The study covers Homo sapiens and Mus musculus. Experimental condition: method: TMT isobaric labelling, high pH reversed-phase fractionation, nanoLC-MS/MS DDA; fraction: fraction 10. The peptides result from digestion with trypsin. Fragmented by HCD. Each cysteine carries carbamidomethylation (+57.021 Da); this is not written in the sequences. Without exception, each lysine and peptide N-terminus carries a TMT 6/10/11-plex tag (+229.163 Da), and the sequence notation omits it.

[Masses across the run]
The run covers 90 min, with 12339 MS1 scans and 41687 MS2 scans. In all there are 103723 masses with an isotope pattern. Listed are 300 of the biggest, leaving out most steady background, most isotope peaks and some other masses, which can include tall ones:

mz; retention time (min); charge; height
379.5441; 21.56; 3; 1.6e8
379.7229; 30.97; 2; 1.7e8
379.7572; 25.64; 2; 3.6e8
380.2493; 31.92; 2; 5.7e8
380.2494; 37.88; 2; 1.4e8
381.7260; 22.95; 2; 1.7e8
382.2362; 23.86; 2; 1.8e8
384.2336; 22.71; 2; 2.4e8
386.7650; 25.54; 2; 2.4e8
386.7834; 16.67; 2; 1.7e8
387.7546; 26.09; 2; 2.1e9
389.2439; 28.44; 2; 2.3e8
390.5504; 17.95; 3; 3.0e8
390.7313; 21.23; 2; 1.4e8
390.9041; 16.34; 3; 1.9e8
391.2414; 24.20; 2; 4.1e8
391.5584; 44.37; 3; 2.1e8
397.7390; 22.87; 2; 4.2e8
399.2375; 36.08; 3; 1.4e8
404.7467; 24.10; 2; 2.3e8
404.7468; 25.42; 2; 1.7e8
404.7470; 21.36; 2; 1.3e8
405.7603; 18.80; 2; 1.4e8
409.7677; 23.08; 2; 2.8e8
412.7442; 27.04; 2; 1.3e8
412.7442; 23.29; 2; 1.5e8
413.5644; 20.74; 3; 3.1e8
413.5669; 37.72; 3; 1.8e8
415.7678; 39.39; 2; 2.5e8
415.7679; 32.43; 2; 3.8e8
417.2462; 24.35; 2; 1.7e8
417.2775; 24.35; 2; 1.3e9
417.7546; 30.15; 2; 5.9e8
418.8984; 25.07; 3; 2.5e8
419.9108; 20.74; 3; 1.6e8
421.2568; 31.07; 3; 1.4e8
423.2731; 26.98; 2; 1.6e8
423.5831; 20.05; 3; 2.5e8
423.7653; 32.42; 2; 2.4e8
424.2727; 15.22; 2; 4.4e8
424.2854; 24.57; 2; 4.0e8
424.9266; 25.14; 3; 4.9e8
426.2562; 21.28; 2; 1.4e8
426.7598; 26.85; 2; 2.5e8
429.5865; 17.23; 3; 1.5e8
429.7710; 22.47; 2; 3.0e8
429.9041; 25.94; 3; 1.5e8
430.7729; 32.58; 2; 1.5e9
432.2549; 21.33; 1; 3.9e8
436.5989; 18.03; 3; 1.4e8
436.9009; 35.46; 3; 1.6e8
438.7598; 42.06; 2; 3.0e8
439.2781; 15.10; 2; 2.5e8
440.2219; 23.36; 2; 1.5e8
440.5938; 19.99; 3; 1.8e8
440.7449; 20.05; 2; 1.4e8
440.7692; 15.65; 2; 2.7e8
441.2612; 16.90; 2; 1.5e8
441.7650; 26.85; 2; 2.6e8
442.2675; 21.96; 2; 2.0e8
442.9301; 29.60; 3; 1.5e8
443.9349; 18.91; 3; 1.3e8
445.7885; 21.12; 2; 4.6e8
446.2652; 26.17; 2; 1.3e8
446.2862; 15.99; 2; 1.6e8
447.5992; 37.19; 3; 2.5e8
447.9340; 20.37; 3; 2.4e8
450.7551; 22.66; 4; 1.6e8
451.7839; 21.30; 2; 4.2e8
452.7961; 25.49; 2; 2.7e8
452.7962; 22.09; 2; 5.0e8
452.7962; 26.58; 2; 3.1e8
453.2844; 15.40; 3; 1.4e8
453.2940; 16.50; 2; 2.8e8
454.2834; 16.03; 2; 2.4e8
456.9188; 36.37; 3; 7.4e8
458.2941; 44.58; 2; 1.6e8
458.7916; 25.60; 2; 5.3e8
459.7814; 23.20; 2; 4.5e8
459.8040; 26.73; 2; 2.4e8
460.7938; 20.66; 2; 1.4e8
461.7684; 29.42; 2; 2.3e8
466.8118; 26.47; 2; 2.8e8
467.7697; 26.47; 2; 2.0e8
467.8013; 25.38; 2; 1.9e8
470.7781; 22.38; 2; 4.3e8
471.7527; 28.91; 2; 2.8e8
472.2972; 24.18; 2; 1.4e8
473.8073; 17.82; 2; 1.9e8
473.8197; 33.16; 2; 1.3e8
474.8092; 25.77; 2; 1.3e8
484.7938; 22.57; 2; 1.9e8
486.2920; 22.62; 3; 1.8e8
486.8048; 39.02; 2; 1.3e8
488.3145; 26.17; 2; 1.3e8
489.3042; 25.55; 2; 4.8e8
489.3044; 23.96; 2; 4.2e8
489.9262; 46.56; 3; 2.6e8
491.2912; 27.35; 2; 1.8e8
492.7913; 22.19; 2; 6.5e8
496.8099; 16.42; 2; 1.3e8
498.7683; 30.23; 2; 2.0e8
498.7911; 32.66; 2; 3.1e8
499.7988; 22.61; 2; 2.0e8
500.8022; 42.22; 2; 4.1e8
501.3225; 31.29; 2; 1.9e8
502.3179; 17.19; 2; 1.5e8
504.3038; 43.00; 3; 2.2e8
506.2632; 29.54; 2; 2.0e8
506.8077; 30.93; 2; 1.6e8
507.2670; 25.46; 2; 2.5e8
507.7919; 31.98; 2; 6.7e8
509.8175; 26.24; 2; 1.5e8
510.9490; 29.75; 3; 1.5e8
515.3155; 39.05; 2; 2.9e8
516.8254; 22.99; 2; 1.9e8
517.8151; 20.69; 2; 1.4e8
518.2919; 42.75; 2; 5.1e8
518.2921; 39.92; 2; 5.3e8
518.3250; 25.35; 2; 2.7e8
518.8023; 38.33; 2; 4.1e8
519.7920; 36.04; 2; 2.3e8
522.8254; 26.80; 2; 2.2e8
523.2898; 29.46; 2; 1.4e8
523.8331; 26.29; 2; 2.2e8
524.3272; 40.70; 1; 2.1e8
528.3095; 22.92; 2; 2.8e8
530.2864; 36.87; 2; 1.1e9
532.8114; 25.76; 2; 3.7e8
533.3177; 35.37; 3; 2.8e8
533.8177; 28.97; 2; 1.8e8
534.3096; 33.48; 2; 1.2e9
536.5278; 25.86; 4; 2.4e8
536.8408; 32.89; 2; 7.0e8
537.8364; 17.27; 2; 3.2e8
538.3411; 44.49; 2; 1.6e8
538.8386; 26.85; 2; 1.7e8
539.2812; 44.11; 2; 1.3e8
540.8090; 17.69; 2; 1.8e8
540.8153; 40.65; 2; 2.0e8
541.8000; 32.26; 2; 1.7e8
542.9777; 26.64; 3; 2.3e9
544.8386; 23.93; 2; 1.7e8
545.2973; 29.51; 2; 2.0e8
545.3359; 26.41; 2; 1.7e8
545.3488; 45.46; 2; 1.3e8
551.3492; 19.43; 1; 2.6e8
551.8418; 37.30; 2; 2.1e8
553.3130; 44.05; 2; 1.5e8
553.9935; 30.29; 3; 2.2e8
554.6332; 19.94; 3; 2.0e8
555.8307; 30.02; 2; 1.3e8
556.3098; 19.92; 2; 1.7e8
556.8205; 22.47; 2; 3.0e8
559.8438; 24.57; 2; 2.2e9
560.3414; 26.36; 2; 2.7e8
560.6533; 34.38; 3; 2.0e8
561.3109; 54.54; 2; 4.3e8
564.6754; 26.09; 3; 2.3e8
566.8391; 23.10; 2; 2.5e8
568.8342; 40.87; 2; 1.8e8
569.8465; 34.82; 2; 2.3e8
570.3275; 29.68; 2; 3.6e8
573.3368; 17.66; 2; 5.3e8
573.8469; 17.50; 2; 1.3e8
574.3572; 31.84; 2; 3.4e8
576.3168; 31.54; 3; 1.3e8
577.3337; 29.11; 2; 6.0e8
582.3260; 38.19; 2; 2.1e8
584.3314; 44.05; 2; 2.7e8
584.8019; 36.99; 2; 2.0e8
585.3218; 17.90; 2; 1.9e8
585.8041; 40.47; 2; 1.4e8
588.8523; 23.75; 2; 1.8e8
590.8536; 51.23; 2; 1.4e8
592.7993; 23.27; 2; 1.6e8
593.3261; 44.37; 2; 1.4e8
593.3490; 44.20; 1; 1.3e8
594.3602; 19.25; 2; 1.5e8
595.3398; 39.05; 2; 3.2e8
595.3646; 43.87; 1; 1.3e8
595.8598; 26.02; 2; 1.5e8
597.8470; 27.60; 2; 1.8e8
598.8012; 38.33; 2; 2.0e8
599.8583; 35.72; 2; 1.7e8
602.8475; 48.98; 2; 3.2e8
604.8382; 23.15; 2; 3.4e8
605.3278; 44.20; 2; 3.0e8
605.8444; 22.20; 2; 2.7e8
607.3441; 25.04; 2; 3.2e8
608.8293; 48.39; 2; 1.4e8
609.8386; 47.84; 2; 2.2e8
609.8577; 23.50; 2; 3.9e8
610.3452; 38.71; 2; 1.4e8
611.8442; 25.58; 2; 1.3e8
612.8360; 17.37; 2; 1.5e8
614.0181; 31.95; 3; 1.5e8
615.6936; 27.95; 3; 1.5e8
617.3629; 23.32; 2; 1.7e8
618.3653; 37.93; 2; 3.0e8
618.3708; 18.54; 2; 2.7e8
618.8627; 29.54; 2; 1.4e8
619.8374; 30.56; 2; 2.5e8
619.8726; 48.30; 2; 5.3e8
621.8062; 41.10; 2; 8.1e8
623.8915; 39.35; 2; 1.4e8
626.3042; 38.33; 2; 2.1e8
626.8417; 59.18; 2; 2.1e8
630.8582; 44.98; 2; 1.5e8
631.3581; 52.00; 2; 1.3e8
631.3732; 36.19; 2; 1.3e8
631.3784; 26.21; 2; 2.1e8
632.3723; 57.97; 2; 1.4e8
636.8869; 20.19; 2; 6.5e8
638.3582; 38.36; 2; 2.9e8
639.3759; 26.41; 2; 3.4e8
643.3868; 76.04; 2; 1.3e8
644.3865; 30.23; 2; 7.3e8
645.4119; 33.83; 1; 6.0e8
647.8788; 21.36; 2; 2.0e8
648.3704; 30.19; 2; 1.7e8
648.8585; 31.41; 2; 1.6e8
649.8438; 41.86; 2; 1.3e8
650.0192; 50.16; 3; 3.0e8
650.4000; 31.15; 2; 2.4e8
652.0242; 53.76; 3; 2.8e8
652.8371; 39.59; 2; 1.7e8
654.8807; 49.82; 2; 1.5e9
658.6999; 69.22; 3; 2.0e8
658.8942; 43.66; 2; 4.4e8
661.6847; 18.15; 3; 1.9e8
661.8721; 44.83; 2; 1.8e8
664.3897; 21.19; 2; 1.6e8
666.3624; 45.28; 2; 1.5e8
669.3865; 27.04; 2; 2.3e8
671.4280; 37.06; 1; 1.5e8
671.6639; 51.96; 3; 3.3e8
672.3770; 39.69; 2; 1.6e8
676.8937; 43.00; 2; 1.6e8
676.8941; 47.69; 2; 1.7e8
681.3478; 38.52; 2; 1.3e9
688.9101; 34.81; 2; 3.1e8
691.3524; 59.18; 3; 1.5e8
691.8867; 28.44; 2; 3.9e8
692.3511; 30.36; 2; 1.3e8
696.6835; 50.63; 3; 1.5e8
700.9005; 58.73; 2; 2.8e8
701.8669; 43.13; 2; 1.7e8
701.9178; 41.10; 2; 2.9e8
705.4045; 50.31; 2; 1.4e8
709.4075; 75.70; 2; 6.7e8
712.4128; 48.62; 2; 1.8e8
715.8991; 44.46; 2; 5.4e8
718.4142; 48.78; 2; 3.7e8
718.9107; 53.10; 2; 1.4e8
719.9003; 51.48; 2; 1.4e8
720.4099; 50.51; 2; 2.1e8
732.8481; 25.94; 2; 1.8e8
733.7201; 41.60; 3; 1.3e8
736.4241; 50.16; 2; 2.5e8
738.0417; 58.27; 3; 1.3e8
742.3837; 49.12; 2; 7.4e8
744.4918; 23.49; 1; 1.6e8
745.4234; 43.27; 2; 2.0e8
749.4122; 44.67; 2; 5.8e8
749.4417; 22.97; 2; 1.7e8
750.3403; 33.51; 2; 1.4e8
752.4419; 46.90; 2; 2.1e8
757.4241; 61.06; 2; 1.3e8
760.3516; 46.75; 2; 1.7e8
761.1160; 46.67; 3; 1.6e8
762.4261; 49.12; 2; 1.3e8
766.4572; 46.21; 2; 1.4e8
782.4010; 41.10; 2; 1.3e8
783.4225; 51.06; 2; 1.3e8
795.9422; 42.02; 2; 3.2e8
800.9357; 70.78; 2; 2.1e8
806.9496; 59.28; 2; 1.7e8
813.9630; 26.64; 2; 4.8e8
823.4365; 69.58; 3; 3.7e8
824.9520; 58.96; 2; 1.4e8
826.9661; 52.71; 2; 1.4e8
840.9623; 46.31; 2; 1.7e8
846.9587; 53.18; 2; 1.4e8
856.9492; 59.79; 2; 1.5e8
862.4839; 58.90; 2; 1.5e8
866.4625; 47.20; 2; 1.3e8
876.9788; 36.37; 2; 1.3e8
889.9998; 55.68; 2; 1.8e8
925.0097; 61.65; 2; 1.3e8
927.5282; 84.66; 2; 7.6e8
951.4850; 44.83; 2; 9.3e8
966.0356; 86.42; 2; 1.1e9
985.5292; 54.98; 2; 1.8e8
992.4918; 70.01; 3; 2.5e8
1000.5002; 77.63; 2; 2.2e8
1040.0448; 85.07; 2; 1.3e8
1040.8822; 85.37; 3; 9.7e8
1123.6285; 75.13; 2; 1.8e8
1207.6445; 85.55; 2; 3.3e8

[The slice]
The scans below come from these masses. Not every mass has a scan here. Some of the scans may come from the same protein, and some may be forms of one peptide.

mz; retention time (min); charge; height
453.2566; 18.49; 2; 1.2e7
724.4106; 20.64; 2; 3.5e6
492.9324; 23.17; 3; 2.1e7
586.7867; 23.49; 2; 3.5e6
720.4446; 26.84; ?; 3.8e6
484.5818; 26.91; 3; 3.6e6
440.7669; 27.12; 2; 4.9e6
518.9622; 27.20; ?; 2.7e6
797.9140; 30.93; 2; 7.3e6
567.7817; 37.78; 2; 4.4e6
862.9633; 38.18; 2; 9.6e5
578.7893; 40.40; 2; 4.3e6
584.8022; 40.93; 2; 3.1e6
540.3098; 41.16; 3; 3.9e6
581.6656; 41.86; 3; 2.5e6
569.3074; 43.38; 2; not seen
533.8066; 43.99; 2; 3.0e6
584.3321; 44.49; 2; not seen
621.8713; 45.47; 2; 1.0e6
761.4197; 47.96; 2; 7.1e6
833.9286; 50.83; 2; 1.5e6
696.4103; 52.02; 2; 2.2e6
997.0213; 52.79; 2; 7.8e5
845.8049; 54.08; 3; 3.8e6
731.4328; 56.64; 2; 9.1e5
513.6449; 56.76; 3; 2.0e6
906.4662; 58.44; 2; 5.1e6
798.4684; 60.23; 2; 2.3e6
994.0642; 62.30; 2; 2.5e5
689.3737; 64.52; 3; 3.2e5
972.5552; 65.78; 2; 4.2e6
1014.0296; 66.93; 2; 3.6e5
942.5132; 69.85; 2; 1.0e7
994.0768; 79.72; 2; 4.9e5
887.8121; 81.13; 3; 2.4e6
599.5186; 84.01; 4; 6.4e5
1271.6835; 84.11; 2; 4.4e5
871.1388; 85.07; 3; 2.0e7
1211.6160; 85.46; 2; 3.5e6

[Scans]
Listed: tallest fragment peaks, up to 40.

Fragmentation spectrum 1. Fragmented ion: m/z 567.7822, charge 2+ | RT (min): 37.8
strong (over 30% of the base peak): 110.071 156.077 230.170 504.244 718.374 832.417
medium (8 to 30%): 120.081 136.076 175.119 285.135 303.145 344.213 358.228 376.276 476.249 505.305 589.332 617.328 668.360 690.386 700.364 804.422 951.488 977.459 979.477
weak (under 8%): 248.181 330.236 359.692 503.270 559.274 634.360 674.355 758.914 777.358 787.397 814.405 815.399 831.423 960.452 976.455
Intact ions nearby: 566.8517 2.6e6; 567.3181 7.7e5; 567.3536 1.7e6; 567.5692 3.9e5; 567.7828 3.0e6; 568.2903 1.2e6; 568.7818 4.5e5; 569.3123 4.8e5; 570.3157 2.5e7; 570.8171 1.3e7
Assignment: NCLTNFH
Assignment confidence: secure, 99%
Competing matches: n/a
Marked peaks: y1+ = 156.077 | y2+ = 303.145 | b1+ = 344.213 | b2+ = 504.244 | b3+ = 617.328 | b4+ = 718.374 | b5+ = 832.417 | y2-H2O+ = 285.135 | b4-H2O+ = 700.364 | b5-H2O+ = 814.405 | b5-NH3+ = 815.399 | a2+ = 476.249 | a3+ = 589.332 | a5+ = 804.422 | imm H = 110.071 | imm F = 120.081 | cleaved tag = 230.170

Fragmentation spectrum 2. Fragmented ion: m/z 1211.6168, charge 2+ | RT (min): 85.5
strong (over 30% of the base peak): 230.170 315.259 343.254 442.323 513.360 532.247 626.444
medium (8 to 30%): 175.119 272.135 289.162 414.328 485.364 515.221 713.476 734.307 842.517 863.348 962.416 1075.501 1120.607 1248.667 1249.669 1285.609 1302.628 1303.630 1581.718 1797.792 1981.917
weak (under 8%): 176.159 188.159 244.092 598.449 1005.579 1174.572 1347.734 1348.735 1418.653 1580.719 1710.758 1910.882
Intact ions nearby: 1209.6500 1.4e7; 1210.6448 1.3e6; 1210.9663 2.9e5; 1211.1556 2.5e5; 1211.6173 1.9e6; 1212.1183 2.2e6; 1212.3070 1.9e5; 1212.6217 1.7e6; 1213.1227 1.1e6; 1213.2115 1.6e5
Assignment: LVALSEYDQVLVESDNENR
Assignment confidence: secure, 99%
Competing matches: n/a
Marked peaks: y1+ = 175.119 | y2+ = 289.162 | y4+ = 532.247 | y6+ = 734.307 | y7+ = 863.348 | y8+ = 962.416 | y9+ = 1075.501 | y10+ = 1174.572 | y11+ = 1302.628 | y13+ = 1580.719 | b1+ = 343.254 | b2+ = 442.323 | b3+ = 513.360 | b4+ = 626.444 | b5+ = 713.476 | b6+ = 842.517 | b7+ = 1005.579 | b8+ = 1120.607 | b9+ = 1248.667 | b10+ = 1347.734 | y2-NH3+ = 272.135 | y4-NH3+ = 515.221 | y11-NH3+ = 1285.609 | a1+ = 315.259 | a2+ = 414.328 | a3+ = 485.364 | a4+ = 598.449 | internal DQ = 244.092 | cleaved tag = 230.170 | b9+ M+1 = 1249.669 | y11+ M+1 = 1303.630 | b10+ M+1 = 1348.735 | y13+ M+1 = 1581.718

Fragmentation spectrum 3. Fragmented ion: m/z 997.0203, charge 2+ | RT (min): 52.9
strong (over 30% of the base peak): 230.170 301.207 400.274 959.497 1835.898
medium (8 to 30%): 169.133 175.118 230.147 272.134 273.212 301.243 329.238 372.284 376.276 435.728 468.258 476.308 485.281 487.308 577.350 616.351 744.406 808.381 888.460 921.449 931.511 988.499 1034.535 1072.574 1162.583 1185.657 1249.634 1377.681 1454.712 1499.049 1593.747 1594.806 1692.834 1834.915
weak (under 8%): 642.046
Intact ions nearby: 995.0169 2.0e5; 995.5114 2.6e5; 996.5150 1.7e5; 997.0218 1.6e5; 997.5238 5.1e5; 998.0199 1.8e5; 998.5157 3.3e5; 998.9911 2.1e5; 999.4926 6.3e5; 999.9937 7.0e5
Assignment: AVSEQSGAIIYCPVNR
Assignment confidence: secure, 99%
Competing matches: n/a
Marked peaks: y1+ = 175.118 | y4+ = 485.281 | y6+ = 808.381 | y7+ = 921.449 | y8+ = 1034.535 | y10+ = 1162.583 | y11+ = 1249.634 | y12+ = 1377.681 | y14+ = 1593.747 | y15+ = 1692.834 | b1+ = 301.207 | b2+ = 400.274 | b3+ = 487.308 | b4+ = 616.351 | b5+ = 744.406 | b7+ = 888.460 | b8+ = 959.497 | b9+ = 1072.574 | b10+ = 1185.657 | y2-NH3+ = 272.134 | y4-NH3+ = 468.258 | a1+ = 273.212 | a2+ = 372.284 | parent-NH3++ = 988.499 | cleaved tag = 230.170

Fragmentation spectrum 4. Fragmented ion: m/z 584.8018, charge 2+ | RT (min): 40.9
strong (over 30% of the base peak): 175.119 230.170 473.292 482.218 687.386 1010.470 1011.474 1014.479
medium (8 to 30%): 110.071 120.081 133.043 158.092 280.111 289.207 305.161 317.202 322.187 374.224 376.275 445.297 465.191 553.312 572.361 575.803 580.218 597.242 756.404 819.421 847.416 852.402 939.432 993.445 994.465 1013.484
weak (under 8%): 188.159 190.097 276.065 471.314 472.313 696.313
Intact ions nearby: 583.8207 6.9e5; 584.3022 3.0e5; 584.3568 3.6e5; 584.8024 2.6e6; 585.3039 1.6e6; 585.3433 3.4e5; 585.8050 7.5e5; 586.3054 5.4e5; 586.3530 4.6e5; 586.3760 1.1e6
Assignment: SGVVDCFR
Assignment confidence: secure, 99%
Competing matches: n/a
Marked peaks: y1+ = 175.119 | y2+ = 322.187 | y3+ = 482.218 | y4+ = 597.242 | y5+ = 696.313 | y7+ = 852.402 | b1+ = 317.202 | b2+ = 374.224 | b3+ = 473.292 | b4+ = 572.361 | b5+ = 687.386 | b6+ = 847.416 | y1-NH3+ = 158.092 | y2-NH3+ = 305.161 | y3-NH3+ = 465.191 | y4-NH3+ = 580.218 | a1+ = 289.207 | a3+ = 445.297 | a6+ = 819.421 | parent-H2O++ = 575.803 | internal DC = 276.065 | imm F = 120.081 | imm C(cam) = 133.043 | cleaved tag = 230.170

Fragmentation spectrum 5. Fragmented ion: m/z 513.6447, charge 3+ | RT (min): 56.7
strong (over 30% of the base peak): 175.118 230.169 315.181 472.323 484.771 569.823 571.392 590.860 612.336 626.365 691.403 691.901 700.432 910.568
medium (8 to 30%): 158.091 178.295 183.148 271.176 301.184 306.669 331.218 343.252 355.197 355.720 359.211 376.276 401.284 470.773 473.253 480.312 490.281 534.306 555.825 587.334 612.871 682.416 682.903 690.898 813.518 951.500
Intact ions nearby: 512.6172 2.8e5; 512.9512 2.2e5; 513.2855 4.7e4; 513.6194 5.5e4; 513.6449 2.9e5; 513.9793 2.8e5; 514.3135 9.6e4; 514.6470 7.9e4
Assignment: ENRPLEVALLR
Assignment confidence: secure, 99%
Competing matches: n/a
Marked peaks: y1+ = 175.118 | y3+ = 401.284 | y4+ = 472.323 | y5+ = 571.392 | y6+ = 700.432 | y7+ = 813.518 | y8+ = 910.568 | y10++ = 590.860 | b1+ = 359.211 | b2+ = 473.253 | b3++ = 315.181 | b6++ = 484.771 | b7++ = 534.306 | b8++ = 569.823 | b9++ = 626.365 | b10++ = 682.903 | y1-NH3+ = 158.091 | y2-NH3+ = 271.176 | y6-H2O+ = 682.416 | b3-NH3++ = 306.669 | b4-NH3++ = 355.197 | b6-NH3+ = 951.500 | a1+ = 331.218 | cleaved tag = 230.169

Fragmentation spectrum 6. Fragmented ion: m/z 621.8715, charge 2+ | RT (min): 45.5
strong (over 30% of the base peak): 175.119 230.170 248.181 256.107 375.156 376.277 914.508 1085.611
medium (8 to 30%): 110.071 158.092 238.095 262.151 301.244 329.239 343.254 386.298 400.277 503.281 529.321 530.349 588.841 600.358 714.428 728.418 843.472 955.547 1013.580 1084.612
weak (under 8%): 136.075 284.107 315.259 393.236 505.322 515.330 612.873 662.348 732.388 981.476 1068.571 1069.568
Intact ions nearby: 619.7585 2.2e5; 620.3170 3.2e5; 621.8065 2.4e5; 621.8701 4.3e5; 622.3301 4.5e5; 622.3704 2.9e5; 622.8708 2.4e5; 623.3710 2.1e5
Assignment: VAEAQLGGLR
Assignment confidence: secure, 99%
Competing matches: n/a
Marked peaks: y1+ = 175.119 | y5+ = 515.330 | y7+ = 714.428 | y8+ = 843.472 | y9+ = 914.508 | b1+ = 329.239 | b2+ = 400.277 | b3+ = 529.321 | b4+ = 600.358 | b5+ = 728.418 | b8+ = 955.547 | y1-NH3+ = 158.092 | a1+ = 301.244 | parent-H2O++ = 612.873 | cleaved tag = 230.170

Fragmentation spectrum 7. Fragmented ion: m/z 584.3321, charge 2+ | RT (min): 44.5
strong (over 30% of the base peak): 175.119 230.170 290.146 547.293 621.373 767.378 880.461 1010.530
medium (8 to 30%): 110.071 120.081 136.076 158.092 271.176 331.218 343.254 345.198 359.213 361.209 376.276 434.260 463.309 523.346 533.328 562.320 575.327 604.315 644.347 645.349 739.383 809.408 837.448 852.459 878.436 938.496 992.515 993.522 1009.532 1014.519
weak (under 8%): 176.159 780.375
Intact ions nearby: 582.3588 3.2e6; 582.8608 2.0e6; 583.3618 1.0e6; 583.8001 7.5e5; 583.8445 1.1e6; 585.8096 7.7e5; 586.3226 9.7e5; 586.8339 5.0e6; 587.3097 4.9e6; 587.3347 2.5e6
Assignment: TTDGYLLR
Assignment confidence: secure, 99%
Competing matches: n/a
Marked peaks: y1+ = 175.119 | y5+ = 621.373 | y7+ = 837.448 | b1+ = 331.218 | b3+ = 547.293 | b4+ = 604.315 | b5+ = 767.378 | b6+ = 880.461 | y1-NH3+ = 158.092 | y2-NH3+ = 271.176 | a5+ = 739.383 | parent-H2O++ = 575.327 | imm Y = 136.076 | cleaved tag = 230.170

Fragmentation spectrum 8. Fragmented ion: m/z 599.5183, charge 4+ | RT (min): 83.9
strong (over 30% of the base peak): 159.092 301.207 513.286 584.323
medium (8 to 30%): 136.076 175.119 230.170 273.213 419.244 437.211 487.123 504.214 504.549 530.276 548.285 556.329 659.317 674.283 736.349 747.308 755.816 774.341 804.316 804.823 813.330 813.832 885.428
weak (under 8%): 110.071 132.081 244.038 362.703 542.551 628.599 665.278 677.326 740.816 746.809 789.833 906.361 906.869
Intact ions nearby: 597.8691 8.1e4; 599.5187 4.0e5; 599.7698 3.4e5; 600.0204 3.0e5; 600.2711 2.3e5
Assignment: APDAWDYSQGFVNEEMIR + a calcium ion in place of two protons (+37.947 Da) (site open)
Assignment confidence: probable, 90%
Competing matches: n/a
Marked peaks: y1+ = 175.119 | y3+ = 419.244 | y4+ = 548.285 | y11++ = 674.283 | y12++ = 755.816 | y13++ = 813.330 | b1+ = 301.207 | b3+ = 513.286 | b4+ = 584.323 | b6+ = 885.428 | y4-H2O+ = 530.276 | y11-H2O++ = 665.278 | y12-H2O++ = 746.809 | y12-NH3++ = 747.308 | y13-NH3++ = 804.823 | a1+ = 273.213 | a4+ = 556.329 | imm Y = 136.076 | imm W = 159.092 | cleaved tag = 230.170 | y13++ M+1 = 813.832

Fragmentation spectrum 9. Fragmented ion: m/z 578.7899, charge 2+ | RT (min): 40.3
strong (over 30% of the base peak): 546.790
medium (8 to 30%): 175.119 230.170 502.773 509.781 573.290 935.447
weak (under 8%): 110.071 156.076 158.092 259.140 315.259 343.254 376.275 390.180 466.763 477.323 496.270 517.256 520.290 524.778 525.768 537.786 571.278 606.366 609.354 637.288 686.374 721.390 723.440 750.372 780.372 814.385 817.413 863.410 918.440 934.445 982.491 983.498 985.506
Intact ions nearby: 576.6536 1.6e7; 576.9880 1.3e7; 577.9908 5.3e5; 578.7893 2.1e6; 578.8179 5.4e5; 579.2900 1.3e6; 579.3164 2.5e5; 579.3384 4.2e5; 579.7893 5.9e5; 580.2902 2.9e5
Assignment: M(ox)MEIMTR
Assignment confidence: probable, 85%
Competing matches: n/a
Marked peaks: y1+ = 175.119 | y4+ = 520.290 | y6+ = 780.372 | b3+ = 637.288 | b4+ = 750.372 | y1-NH3+ = 158.092 | y2-NH3+ = 259.140 | y3-NH3+ = 390.180 | b3-CH4SO+ = 573.290 | b4-CH4SO+ = 686.374 | b5-CH4SO+ = 817.413 | b5-H2O+ = 863.410 | parent-CH4SO++ = 546.790 | cleaved tag = 230.170

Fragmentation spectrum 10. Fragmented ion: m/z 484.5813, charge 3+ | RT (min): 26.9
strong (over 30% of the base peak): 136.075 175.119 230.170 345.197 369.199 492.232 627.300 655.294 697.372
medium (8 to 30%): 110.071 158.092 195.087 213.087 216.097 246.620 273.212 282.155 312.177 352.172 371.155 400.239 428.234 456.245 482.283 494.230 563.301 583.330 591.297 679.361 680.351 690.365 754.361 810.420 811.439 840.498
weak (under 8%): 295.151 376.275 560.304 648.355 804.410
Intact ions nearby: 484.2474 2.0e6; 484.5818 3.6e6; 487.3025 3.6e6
Assignment: no peptide assigned
Part of the spectrum fits: DM(ox)YVNTIGHR (3+), giving y1+ = 175.119 | y2+ = 312.177 | y3+ = 369.199 | y4+ = 482.283 | b2+ = 492.232 | y5+ = 583.330 | b3+ = 655.294 | y6+ = 697.372 | b4+ = 754.361

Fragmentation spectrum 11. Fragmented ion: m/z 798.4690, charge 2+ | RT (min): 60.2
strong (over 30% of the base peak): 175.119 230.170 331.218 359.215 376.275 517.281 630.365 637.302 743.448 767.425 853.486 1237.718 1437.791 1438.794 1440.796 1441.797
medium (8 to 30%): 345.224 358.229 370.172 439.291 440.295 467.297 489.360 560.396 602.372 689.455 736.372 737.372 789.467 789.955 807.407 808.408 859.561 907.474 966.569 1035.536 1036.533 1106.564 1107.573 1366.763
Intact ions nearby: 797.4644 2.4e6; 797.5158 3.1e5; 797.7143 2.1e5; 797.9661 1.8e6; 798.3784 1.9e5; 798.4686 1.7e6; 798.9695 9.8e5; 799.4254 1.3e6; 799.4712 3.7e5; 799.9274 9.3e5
Assignment: EGTLLPGQSPVLR
Assignment confidence: probable, 85%
Competing matches: n/a
Marked peaks: y1+ = 175.119 | y8+ = 853.486 | y9+ = 966.569 | y12+ = 1237.718 | b1+ = 359.215 | b3+ = 517.281 | b4+ = 630.365 | b5+ = 743.448 | y4-NH3+ = 467.297 | a1+ = 331.218 | a4+ = 602.372 | parent-H2O++ = 789.467 | parent-NH3++ = 789.955 | internal PGQS = 370.172 | cleaved tag = 230.170

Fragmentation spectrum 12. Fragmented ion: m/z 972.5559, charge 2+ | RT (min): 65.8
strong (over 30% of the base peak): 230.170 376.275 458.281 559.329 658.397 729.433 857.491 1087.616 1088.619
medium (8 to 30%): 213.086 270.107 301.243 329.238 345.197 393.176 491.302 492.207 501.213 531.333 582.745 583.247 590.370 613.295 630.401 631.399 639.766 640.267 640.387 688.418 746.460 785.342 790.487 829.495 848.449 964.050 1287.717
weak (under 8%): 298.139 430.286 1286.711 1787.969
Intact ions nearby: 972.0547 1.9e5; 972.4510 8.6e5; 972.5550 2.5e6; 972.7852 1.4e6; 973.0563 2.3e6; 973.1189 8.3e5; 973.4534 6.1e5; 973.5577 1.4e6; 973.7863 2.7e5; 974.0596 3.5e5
Assignment: VETVAQPAESLVDK
Assignment confidence: secure, 99%
Competing matches: n/a
Marked peaks: y1+ = 376.275 | y2+ = 491.302 | y3+ = 590.370 | y5+ = 790.487 | y8+ = 1087.616 | y10+ = 1286.711 | b1+ = 329.238 | b2+ = 458.281 | b3+ = 559.329 | b4+ = 658.397 | b5+ = 729.433 | b6+ = 857.491 | b4-H2O+ = 640.387 | a1+ = 301.243 | a2+ = 430.286 | a3+ = 531.333 | a4+ = 630.401 | a6+ = 829.495 | parent-NH3++ = 964.050 | internal PAE = 298.139 | cleaved tag = 230.170 | y8+ M+1 = 1088.619
Probably co-isolated: DMHGDSEYNIM(ox)FGPDICGPGTK (3+), giving b3+ = 613.295 | y4+ = 631.399 | y5+ = 688.418 | b5+ = 785.342 | y6+ = 848.449

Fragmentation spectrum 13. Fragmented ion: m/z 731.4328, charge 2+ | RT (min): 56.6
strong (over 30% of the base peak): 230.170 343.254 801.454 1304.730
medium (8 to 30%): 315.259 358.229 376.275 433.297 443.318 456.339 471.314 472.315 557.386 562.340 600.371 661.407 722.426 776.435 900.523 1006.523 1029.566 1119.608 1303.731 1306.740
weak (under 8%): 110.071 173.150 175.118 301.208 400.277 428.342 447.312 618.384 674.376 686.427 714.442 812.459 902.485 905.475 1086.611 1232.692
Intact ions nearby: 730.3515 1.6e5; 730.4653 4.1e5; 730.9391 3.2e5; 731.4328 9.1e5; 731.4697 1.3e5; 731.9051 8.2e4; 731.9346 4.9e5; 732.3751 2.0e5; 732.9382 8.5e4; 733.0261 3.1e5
Assignment: LITEDVQ(deam)GK
Assignment confidence: secure, 99%
Competing matches: n/a
Marked peaks: y1+ = 376.275 | y2+ = 433.297 | y3+ = 562.340 | y4+ = 661.407 | y5+ = 776.435 | y6+ = 905.475 | y7+ = 1006.523 | y8+ = 1119.608 | b1+ = 343.254 | b2+ = 456.339 | b3+ = 557.386 | b4+ = 686.427 | b5+ = 801.454 | b6+ = 900.523 | b7+ = 1029.566 | a1+ = 315.259 | a2+ = 428.342 | parent-H2O++ = 722.426 | cleaved tag = 230.170

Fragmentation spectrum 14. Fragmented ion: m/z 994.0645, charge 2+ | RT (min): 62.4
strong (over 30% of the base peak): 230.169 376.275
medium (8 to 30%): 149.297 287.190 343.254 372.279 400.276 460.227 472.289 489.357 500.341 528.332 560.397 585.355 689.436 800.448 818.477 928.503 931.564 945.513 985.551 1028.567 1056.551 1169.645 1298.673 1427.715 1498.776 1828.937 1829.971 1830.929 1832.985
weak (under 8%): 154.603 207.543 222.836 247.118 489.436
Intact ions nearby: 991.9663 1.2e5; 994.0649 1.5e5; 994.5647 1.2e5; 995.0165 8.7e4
Assignment: GLQGTNQQLEEALK
Assignment confidence: secure, 99%
Competing matches: n/a
Marked peaks: y1+ = 376.275 | y2+ = 489.357 | y3+ = 560.397 | y4+ = 689.436 | y5+ = 818.477 | y6+ = 931.564 | b1+ = 287.190 | b2+ = 400.276 | b3+ = 528.332 | b4+ = 585.355 | b6+ = 800.448 | b7+ = 928.503 | b8+ = 1056.551 | b9+ = 1169.645 | b10+ = 1298.673 | b11+ = 1427.715 | b12+ = 1498.776 | a2+ = 372.279 | a3+ = 500.341 | a8+ = 1028.567 | parent-NH3++ = 985.551 | cleaved tag = 230.169

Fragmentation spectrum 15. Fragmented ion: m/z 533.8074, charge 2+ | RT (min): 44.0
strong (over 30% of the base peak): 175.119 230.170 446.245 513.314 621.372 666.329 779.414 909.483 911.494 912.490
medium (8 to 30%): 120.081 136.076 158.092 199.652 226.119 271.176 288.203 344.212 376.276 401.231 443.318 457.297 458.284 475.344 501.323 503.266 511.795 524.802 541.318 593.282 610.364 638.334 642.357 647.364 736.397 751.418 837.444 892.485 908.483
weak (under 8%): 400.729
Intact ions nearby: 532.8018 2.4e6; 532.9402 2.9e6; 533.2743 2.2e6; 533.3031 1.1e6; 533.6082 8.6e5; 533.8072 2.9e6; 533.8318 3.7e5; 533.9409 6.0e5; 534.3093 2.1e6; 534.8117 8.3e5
Relative to scan 7, this peptide measures about 101.05 Da lighter. Recurring here: scan 7's y1+ and y5+. Moved by the same mass: scan 7's b3+ to 446.245 (b2+ here), b4+ to 503.266 (b3+ here), b5+ to 666.329 (b4+ here), b6+ to 779.414 (b5+ here), y7+ to 736.397 (y6+ here).
Assignment: TDGYLLR
Assignment confidence: secure, 99%
Competing matches: n/a
Marked peaks: y1+ = 175.119 | y2+ = 288.203 | y5+ = 621.372 | y6+ = 736.397 | b2+ = 446.245 | b3+ = 503.266 | b4+ = 666.329 | b5+ = 779.414 | y1-NH3+ = 158.092 | y2-NH3+ = 271.176 | a4+ = 638.334 | a5+ = 751.418 | parent-H2O++ = 524.802 | imm Y = 136.076 | cleaved tag = 230.170

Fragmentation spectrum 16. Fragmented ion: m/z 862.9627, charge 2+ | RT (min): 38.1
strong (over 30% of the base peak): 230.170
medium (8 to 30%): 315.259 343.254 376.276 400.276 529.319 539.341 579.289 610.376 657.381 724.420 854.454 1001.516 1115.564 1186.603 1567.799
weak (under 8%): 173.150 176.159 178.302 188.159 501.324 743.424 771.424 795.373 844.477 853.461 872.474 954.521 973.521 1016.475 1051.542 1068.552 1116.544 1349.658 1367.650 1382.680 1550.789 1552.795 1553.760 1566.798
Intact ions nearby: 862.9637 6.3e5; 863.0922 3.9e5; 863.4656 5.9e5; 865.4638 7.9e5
Assignment: LGEQNTENAYK
Assignment confidence: secure, 99%
Competing matches: n/a
Marked peaks: y1+ = 376.276 | y2+ = 539.341 | y3+ = 610.376 | y4+ = 724.420 | y5+ = 853.461 | y6+ = 954.521 | y7+ = 1068.552 | y10+ = 1382.680 | b1+ = 343.254 | b2+ = 400.276 | b3+ = 529.319 | b4+ = 657.381 | b5+ = 771.424 | b6+ = 872.474 | b7+ = 1001.516 | b8+ = 1115.564 | b9+ = 1186.603 | b10+ = 1349.658 | y7-NH3+ = 1051.542 | a1+ = 315.259 | a3+ = 501.324 | a5+ = 743.424 | a6+ = 844.477 | a7+ = 973.521 | parent-NH3++ = 854.454 | cleaved tag = 230.170

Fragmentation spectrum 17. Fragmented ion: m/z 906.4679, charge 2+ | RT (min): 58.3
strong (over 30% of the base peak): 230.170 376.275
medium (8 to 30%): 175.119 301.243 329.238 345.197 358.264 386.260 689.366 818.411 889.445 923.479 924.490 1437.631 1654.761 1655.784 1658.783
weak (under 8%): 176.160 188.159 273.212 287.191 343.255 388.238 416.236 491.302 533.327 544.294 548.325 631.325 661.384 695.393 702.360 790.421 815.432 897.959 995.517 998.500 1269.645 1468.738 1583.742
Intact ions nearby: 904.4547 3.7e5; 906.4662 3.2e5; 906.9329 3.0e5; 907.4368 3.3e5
Assignment: VGTSDEAPMFGDK
Assignment confidence: secure, 99%
Competing matches: n/a
Marked peaks: y1+ = 376.275 | y2+ = 491.302 | y3+ = 548.325 | y4+ = 695.393 | y6+ = 923.479 | b1+ = 329.238 | b2+ = 386.260 | b5+ = 689.366 | b6+ = 818.411 | b7+ = 889.445 | a1+ = 301.243 | a2+ = 358.264 | parent-NH3++ = 897.959 | cleaved tag = 230.170

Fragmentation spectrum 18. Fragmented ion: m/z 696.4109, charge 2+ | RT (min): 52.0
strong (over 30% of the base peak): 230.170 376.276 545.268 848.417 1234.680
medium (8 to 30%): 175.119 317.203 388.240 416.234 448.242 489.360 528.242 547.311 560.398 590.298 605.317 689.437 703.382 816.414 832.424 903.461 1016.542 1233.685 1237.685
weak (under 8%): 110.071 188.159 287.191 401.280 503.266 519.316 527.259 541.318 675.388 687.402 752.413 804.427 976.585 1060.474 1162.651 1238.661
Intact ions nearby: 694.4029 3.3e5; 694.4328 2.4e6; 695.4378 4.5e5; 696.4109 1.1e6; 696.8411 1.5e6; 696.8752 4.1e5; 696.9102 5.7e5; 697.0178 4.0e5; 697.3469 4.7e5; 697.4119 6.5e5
Assignment: GESSLEALK
Assignment confidence: secure, 99%
Competing matches: n/a
Marked peaks: y1+ = 376.276 | y2+ = 489.360 | y3+ = 560.398 | y4+ = 689.437 | y7+ = 976.585 | b1+ = 287.191 | b2+ = 416.234 | b3+ = 503.266 | b4+ = 590.298 | b5+ = 703.382 | b6+ = 832.424 | b7+ = 903.461 | b8+ = 1016.542 | a2+ = 388.240 | a5+ = 675.388 | a6+ = 804.427 | parent-H2O++ = 687.402 | cleaved tag = 230.170

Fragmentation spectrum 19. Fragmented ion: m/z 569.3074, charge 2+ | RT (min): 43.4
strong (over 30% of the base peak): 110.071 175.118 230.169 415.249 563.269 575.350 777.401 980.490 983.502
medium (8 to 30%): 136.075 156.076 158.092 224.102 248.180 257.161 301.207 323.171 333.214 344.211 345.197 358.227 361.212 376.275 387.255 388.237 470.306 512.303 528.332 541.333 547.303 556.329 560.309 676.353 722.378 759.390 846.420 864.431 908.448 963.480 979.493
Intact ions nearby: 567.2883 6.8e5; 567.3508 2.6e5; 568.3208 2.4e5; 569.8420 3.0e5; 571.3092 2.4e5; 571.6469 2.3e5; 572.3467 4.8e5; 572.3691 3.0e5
Assignment: MSDLTSVR
Assignment confidence: secure, 98%
Competing matches: n/a
Marked peaks: y1+ = 175.118 | y5+ = 575.350 | b1+ = 361.212 | b3+ = 563.269 | b4+ = 676.353 | b5+ = 777.401 | b6+ = 864.431 | y1-NH3+ = 158.092 | y2-NH3+ = 257.161 | b5-H2O+ = 759.390 | b6-H2O+ = 846.420 | a1+ = 333.214 | parent-H2O++ = 560.309 | cleaved tag = 230.169

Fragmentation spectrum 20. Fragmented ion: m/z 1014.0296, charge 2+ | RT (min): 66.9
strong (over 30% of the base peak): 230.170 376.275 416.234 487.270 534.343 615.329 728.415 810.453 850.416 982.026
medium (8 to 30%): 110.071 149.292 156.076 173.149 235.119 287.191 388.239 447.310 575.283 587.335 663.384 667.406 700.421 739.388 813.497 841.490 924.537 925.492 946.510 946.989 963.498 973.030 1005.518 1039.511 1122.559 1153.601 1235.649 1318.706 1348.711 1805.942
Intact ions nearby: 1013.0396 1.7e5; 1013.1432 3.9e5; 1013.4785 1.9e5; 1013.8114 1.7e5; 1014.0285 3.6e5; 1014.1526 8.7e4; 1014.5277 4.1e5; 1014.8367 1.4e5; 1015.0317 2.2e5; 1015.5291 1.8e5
Assignment: GEAQLLM(ox)NDFESAK
Assignment confidence: secure, 99%
Competing matches: n/a
Marked peaks: y1+ = 376.275 | y2+ = 447.310 | y3+ = 534.343 | y4+ = 663.384 | y5+ = 810.453 | y6+ = 925.492 | y7+ = 1039.511 | b1+ = 287.191 | b2+ = 416.234 | b3+ = 487.270 | b4+ = 615.329 | b5+ = 728.415 | b6+ = 841.490 | y8-CH4SO+ = 1122.559 | y9-CH4SO+ = 1235.649 | b7-CH4SO+ = 924.537 | b9-CH4SO+ = 1153.601 | a2+ = 388.239 | a4+ = 587.335 | a5+ = 700.421 | a6+ = 813.497 | parent-CH4SO++ = 982.026 | parent-NH3++ = 1005.518 | cleaved tag = 230.170

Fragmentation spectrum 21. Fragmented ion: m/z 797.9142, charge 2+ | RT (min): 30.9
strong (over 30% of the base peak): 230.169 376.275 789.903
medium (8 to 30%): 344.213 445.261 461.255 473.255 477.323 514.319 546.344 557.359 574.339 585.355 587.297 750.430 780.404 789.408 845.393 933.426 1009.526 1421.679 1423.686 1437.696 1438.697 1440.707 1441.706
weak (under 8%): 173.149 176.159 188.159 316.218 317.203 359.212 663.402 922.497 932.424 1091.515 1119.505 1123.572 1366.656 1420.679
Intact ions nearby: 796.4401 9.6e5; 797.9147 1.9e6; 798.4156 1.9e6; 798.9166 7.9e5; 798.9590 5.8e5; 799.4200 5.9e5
Assignment: NENSGNSWTK
Assignment confidence: secure, 99%
Competing matches: n/a
Marked peaks: y1+ = 376.275 | y2+ = 477.323 | y3+ = 663.402 | y4+ = 750.430 | y6++ = 461.255 | b1+ = 344.213 | b2+ = 473.255 | b3+ = 587.297 | b6+ = 845.393 | b7+ = 932.424 | a1+ = 316.218 | a2+ = 445.261 | parent-NH3++ = 789.408 | cleaved tag = 230.169

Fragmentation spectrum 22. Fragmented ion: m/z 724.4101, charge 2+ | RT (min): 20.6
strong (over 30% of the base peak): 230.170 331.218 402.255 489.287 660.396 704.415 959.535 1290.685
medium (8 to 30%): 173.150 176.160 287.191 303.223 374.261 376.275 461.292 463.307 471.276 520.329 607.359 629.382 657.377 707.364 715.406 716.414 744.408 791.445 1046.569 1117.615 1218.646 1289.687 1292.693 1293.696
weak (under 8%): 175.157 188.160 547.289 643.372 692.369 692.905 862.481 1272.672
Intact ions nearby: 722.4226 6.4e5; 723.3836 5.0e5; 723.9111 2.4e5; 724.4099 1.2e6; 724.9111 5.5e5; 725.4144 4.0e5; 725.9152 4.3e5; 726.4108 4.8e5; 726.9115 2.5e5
Assignment: TASPASPSGSK
Assignment confidence: secure, 99%
Competing matches: n/a
Marked peaks: y1+ = 376.275 | y2+ = 463.307 | y3+ = 520.329 | y4+ = 607.359 | y5+ = 704.415 | y6+ = 791.445 | y7+ = 862.481 | y8+ = 959.535 | y9+ = 1046.569 | y10+ = 1117.615 | b1+ = 331.218 | b2+ = 402.255 | b3+ = 489.287 | b5+ = 657.377 | b6+ = 744.408 | b3-H2O+ = 471.276 | a1+ = 303.223 | a2+ = 374.261 | a3+ = 461.292 | a5+ = 629.382 | a6+ = 716.414 | parent-H2O++ = 715.406 | cleaved tag = 230.170

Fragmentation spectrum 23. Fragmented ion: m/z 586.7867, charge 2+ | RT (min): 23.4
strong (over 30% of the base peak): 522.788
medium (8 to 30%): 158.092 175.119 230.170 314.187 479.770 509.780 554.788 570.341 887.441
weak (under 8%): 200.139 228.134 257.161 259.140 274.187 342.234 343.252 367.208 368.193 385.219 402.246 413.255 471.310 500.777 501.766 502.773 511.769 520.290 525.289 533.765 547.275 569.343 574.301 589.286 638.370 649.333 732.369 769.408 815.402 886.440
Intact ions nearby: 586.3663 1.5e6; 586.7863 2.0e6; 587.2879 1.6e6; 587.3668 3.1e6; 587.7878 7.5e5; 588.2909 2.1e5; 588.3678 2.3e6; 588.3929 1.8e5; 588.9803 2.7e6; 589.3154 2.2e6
Assignment: M(ox)M(ox)EIMTR
Assignment confidence: probable, 90%
Competing matches: n/a
Marked peaks: y1+ = 175.119 | y4+ = 520.290 | y5+ = 649.333 | y1-NH3+ = 158.092 | y2-NH3+ = 259.140 | y6-CH4SO+ = 732.369 | b3-CH4SO+ = 589.286 | parent-CH4SO++ = 554.788 | cleaved tag = 230.170

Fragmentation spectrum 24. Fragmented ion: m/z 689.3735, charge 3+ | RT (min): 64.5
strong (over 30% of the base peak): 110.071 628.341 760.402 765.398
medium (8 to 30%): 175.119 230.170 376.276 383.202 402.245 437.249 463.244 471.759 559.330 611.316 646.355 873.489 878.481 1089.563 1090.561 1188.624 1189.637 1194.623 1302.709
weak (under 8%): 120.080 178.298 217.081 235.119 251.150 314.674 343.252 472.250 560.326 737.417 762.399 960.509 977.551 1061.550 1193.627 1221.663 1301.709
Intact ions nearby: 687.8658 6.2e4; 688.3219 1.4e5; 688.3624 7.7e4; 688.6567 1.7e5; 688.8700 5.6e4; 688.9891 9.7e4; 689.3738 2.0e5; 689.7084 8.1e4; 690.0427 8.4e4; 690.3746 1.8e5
Assignment: ITDSNISEVLHPEVQR
Assignment confidence: secure, 99%
Competing matches: n/a
Marked peaks: y1+ = 175.119 | y3+ = 402.245 | y5+ = 628.341 | y5++ = 314.674 | y6+ = 765.398 | y6++ = 383.202 | y7+ = 878.481 | y8+ = 977.551 | y10+ = 1193.627 | b1+ = 343.252 | b3+ = 559.330 | b4+ = 646.355 | b5+ = 760.402 | b6+ = 873.489 | b7+ = 960.509 | b8+ = 1089.563 | b9+ = 1188.624 | b10+ = 1301.709 | y5-NH3+ = 611.316 | internal TD = 217.081 | internal HP = 235.119 | internal LH = 251.150 | imm H = 110.071 | cleaved tag = 230.170 | b8+ M+1 = 1090.561 | b9+ M+1 = 1189.637

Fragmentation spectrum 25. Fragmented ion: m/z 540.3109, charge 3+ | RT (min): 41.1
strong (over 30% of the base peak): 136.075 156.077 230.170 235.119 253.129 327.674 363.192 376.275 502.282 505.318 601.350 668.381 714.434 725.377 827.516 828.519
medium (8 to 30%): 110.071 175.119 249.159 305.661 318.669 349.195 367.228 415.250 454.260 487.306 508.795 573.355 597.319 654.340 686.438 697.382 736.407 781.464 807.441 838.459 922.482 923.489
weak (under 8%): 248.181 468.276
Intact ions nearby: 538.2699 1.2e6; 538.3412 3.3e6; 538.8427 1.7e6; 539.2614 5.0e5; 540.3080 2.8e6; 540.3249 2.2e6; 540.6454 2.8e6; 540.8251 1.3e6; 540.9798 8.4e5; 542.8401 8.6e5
Assignment: HTEGAILYEK
Assignment confidence: secure, 99%
Competing matches: n/a
Marked peaks: y1+ = 376.275 | y2+ = 505.318 | y3+ = 668.381 | y4+ = 781.464 | b1+ = 367.228 | b2+ = 468.276 | b3+ = 597.319 | b4+ = 654.340 | b4++ = 327.674 | b5+ = 725.377 | b5++ = 363.192 | b6+ = 838.459 | y2-H2O+ = 487.306 | b4-H2O++ = 318.669 | a5+ = 697.382 | imm H = 110.071 | imm Y = 136.075 | cleaved tag = 230.170

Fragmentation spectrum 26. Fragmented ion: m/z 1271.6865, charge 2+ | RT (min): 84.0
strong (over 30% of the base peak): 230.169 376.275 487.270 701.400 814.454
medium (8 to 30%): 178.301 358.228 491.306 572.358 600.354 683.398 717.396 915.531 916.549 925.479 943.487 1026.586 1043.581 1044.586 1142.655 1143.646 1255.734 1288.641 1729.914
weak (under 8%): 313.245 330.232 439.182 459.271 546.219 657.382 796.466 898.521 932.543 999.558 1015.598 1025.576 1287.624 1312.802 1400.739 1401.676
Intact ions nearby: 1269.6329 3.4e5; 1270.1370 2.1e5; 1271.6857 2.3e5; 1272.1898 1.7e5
Assignment: QELTLTQVLGSAEEPPEDK
Assignment confidence: secure, 99%
Competing matches: n/a
Marked peaks: y1+ = 376.275 | y2+ = 491.306 | y4+ = 717.396 | y5+ = 814.454 | y6+ = 943.487 | y10+ = 1287.624 | b1+ = 358.228 | b2+ = 487.270 | b3+ = 600.354 | b4+ = 701.400 | b6+ = 915.531 | b7+ = 1043.581 | b8+ = 1142.655 | b9+ = 1255.734 | y6-H2O+ = 925.479 | b7-H2O+ = 1025.576 | a1+ = 330.232 | a2+ = 459.271 | a3+ = 572.358 | a7+ = 1015.598 | internal PPED = 439.182 | cleaved tag = 230.169 | b7+ M+1 = 1044.586

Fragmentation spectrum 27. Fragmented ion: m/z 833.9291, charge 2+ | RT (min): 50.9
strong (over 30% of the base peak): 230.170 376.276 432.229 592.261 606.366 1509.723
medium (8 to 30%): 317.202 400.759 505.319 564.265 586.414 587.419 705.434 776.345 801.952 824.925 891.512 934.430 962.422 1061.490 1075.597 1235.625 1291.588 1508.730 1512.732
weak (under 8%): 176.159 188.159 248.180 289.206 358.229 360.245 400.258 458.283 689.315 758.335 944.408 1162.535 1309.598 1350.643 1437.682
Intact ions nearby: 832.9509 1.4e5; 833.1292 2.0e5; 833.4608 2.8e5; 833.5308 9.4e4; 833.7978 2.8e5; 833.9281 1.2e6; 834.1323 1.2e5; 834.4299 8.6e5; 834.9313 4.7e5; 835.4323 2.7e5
Assignment: SDCPSWVTEK
Assignment confidence: secure, 99%
Competing matches: n/a
Marked peaks: y1+ = 376.276 | y2+ = 505.319 | y3+ = 606.366 | y4+ = 705.434 | y5+ = 891.512 | y7+ = 1075.597 | y8+ = 1235.625 | y9+ = 1350.643 | b1+ = 317.202 | b2+ = 432.229 | b3+ = 592.261 | b4+ = 689.315 | b5+ = 776.345 | b6+ = 962.422 | b7+ = 1061.490 | b8+ = 1162.535 | b9+ = 1291.588 | b5-H2O+ = 758.335 | b6-H2O+ = 944.408 | a1+ = 289.206 | a3+ = 564.265 | a6+ = 934.430 | parent-H2O++ = 824.925 | cleaved tag = 230.170

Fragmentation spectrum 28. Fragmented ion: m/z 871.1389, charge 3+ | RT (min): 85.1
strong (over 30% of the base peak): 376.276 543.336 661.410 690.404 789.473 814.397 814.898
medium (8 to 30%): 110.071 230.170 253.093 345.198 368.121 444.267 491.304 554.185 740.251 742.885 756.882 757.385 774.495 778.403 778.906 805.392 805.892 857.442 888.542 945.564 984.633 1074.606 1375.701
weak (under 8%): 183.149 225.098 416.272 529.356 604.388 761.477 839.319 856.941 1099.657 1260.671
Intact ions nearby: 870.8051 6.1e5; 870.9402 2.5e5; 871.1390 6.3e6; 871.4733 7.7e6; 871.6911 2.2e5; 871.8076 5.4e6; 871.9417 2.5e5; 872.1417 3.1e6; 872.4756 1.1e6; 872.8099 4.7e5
Assignment: DVVFVVGEGEDHDIPIGIDK
Assignment confidence: secure, 99%
Competing matches: n/a
Marked peaks: y1+ = 376.276 | y2+ = 491.304 | y3+ = 604.388 | y4+ = 661.410 | y5+ = 774.495 | y7+ = 984.633 | y8+ = 1099.657 | b1+ = 345.198 | b2+ = 444.267 | b3+ = 543.336 | b4+ = 690.404 | b5+ = 789.473 | b6+ = 888.542 | b7+ = 945.564 | b8+ = 1074.606 | b10+ = 1260.671 | b11+ = 1375.701 | b12++ = 756.882 | b13++ = 814.397 | b13-H2O++ = 805.392 | a2+ = 416.272 | a5+ = 761.477 | internal DH-CO = 225.098 | internal DH = 253.093 | internal DHD = 368.121 | imm H = 110.071 | cleaved tag = 230.170 | b12++ M+1 = 757.385 | b13-H2O++ M+1 = 805.892 | b13++ M+1 = 814.898

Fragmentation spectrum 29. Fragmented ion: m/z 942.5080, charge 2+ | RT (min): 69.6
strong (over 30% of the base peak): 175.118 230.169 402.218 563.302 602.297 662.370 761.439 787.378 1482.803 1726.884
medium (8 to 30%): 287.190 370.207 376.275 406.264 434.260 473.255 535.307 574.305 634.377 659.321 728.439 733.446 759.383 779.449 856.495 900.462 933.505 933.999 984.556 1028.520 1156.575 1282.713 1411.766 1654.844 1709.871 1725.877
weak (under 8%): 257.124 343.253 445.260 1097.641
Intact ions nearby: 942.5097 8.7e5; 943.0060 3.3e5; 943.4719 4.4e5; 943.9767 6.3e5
Assignment: GDAEGQLQQLQQALR
Assignment confidence: secure, 99%
Competing matches: n/a
Marked peaks: y1+ = 175.118 | y6+ = 728.439 | y7+ = 856.495 | y8+ = 984.556 | y9+ = 1097.641 | y11+ = 1282.713 | y12+ = 1411.766 | y13+ = 1482.803 | b1+ = 287.190 | b2+ = 402.218 | b3+ = 473.255 | b4+ = 602.297 | b5+ = 659.321 | b6+ = 787.378 | b7+ = 900.462 | b8+ = 1028.520 | b9+ = 1156.575 | a3+ = 445.260 | a4+ = 574.305 | a6+ = 759.383 | parent-H2O++ = 933.505 | parent-NH3++ = 933.999 | internal QQ = 257.124 | internal QLQ = 370.207 | cleaved tag = 230.169

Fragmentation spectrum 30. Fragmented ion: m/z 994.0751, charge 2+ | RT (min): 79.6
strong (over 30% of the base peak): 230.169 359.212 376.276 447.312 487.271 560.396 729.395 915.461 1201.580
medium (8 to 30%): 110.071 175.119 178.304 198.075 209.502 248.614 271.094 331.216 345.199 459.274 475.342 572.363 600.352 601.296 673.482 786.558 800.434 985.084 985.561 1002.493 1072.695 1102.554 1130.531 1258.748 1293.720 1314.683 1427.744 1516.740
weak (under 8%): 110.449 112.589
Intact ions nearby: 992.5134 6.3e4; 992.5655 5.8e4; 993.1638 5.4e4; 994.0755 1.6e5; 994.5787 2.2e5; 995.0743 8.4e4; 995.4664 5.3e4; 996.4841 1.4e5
Assignment: EQLEADSQALLLAK
Assignment confidence: secure, 99%
Competing matches: n/a
Marked peaks: y1+ = 376.276 | y2+ = 447.312 | y3+ = 560.396 | y4+ = 673.482 | y5+ = 786.558 | y8+ = 1072.695 | y10+ = 1258.748 | b1+ = 359.212 | b2+ = 487.271 | b3+ = 600.352 | b4+ = 729.395 | b5+ = 800.434 | b6+ = 915.461 | b7+ = 1002.493 | b9+ = 1201.580 | b10+ = 1314.683 | b11+ = 1427.744 | a1+ = 331.216 | a2+ = 459.274 | a3+ = 572.363 | parent-H2O++ = 985.084 | parent-NH3++ = 985.561 | cleaved tag = 230.169

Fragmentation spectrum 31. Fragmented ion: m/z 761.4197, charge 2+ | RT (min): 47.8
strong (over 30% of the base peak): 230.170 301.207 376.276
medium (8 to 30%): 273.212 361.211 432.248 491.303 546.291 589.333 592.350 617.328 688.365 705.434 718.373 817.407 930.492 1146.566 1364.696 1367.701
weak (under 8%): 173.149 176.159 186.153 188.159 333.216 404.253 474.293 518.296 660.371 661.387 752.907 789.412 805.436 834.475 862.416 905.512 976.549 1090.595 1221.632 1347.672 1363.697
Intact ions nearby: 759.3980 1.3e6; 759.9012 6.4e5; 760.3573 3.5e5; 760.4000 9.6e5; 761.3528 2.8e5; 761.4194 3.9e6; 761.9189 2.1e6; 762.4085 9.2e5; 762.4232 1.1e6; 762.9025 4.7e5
Assignment: AMNAAEITDK
Assignment confidence: secure, 99%
Competing matches: n/a
Marked peaks: y1+ = 376.276 | y2+ = 491.303 | y3+ = 592.350 | y4+ = 705.434 | y5+ = 834.475 | y6+ = 905.512 | y7+ = 976.549 | y8+ = 1090.595 | y9+ = 1221.632 | b1+ = 301.207 | b2+ = 432.248 | b3+ = 546.291 | b4+ = 617.328 | b5+ = 688.365 | b6+ = 817.407 | b7+ = 930.492 | b9+ = 1146.566 | a1+ = 273.212 | a2+ = 404.253 | a3+ = 518.296 | a4+ = 589.333 | a5+ = 660.371 | a6+ = 789.412 | parent-NH3++ = 752.907 | cleaved tag = 230.170

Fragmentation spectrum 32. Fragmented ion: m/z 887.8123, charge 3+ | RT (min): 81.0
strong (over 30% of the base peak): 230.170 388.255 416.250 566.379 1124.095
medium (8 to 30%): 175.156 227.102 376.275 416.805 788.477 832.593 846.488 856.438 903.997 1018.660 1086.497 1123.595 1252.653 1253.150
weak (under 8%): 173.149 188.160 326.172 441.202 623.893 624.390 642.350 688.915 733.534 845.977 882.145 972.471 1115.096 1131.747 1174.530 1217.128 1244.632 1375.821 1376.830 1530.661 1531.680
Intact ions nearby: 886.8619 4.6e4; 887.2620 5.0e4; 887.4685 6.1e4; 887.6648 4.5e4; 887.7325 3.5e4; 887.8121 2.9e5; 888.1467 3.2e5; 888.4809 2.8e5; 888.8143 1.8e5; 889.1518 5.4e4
Assignment: WPEVDDDSIEDLGEVKK
Assignment confidence: secure, 99%
Competing matches: n/a
Marked peaks: y1+ = 376.275 | y2+ = 733.534 | y3+ = 832.593 | y3++ = 416.805 | y5+ = 1018.660 | y6+ = 1131.747 | y6++ = 566.379 | y7++ = 623.893 | y8+ = 1375.821 | y10++ = 788.477 | y11++ = 845.977 | y16++ = 1123.595 | b1+ = 416.250 | b3+ = 642.350 | b5+ = 856.438 | b7+ = 1086.497 | b11+ = 1530.661 | y16-NH3++ = 1115.096 | a1+ = 388.255 | parent-NH3+++ = 882.145 | internal PE = 227.102 | internal PEV = 326.172 | cleaved tag = 230.170 | y7++ M+1 = 624.390 | y8+ M+1 = 1376.830

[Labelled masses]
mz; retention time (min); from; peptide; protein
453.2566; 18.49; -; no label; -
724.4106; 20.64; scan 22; TASPASPSGSK; Sh2d3c
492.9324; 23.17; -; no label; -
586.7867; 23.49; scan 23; M(ox)M(ox)EIMTR; Rps3a
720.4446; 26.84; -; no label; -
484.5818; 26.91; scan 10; no label; -
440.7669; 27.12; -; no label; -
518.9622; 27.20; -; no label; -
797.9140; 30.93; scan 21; NENSGNSWTK; Scaf11
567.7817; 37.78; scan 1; NCLTNFH; Rps3a
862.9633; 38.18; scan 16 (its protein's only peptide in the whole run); LGEQNTENAYK; Zfp617 (rests on one peptide)
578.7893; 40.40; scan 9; M(ox)MEIMTR; Rps3a
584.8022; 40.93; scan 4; SGVVDCFR; Slc25a12
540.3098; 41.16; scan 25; HTEGAILYEK; Sh2d3c
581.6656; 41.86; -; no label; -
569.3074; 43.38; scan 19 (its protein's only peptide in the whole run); MSDLTSVR; Nosip (rests on one peptide)
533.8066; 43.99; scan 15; TDGYLLR; Rps3a
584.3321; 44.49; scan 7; TTDGYLLR; Rps3a
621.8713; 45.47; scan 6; VAEAQLGGLR; Crocc
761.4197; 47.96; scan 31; AMNAAEITDK; Arf1 (or a close relative)
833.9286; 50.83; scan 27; SDCPSWVTEK; Scaf11
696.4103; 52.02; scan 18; GESSLEALK; Crocc
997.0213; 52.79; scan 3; AVSEQSGAIIYCPVNR; Sh2d3c
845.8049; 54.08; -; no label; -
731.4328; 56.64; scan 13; LITEDVQ(deam)GK; Rps3a
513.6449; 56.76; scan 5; ENRPLEVALLR; Sh2d3c
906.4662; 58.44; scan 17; VGTSDEAPMFGDK; Fkbp5
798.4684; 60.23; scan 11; EGTLLPGQSPVLR; Ptbp3
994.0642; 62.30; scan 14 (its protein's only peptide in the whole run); GLQGTNQQLEEALK; Hddc3 (rests on one peptide)
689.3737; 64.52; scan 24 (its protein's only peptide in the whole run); ITDSNISEVLHPEVQR; Amn1 (rests on one peptide)
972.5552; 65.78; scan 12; VETVAQPAESLVDK; Scaf11
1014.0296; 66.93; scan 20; GEAQLLM(ox)NDFESAK; Fkbp5
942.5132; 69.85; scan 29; GDAEGQLQQLQQALR; Crocc
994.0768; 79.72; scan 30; EQLEADSQALLLAK; Crocc
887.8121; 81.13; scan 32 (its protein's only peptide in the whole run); WPEVDDDSIEDLGEVKK; Denr (rests on one peptide)
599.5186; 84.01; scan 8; APDAWDYSQGFVNEEMIR and a calcium ion in place of two protons (+37.947 Da), position not fixed by the fragments; Cyb5r3
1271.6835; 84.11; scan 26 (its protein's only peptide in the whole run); QELTLTQVLGSAEEPPEDK; Ercc4 (rests on one peptide)
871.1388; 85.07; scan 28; DVVFVVGEGEDHDIPIGIDK; Fkbp5
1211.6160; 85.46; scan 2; LVALSEYDQVLVESDNENR; Gna11 (or a close relative)

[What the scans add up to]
- Scans 1, 7, 9, 13, 15 and 23: 5 peptides of Small ribosomal subunit protein eS1 (Rps3a, P97351). These scans cover residues 86-101, 129-136 and 168-174 of its 264 residues.
- Scans 3, 5, 22 and 25: 4 peptides of SH2 domain-containing protein 3C (Sh2d3c, Q9QZS8). These scans cover residues 301-316, 336-346, 560-570 and 705-714 of its 854 residues.
- Scans 6, 18, 29 and 30: 4 peptides of Rootletin (Crocc, Q8CJ40). These scans cover residues 929-942, 1335-1343, 1429-1438 and 1799-1813 of its 2009 residues.
- Scans 12, 21 and 27: 3 peptides of MKIAA3013 protein (Scaf11, Q6ZPE9). These scans cover residues 822-835, 1070-1079 and 1104-1113 of its 1461 residues.
- Scans 17, 20 and 28: 3 peptides of Peptidyl-prolyl cis-trans isomerase FKBP5 (Fkbp5, Q64378). These scans cover residues 40-52, 185-204 and 358-371 of its 456 residues.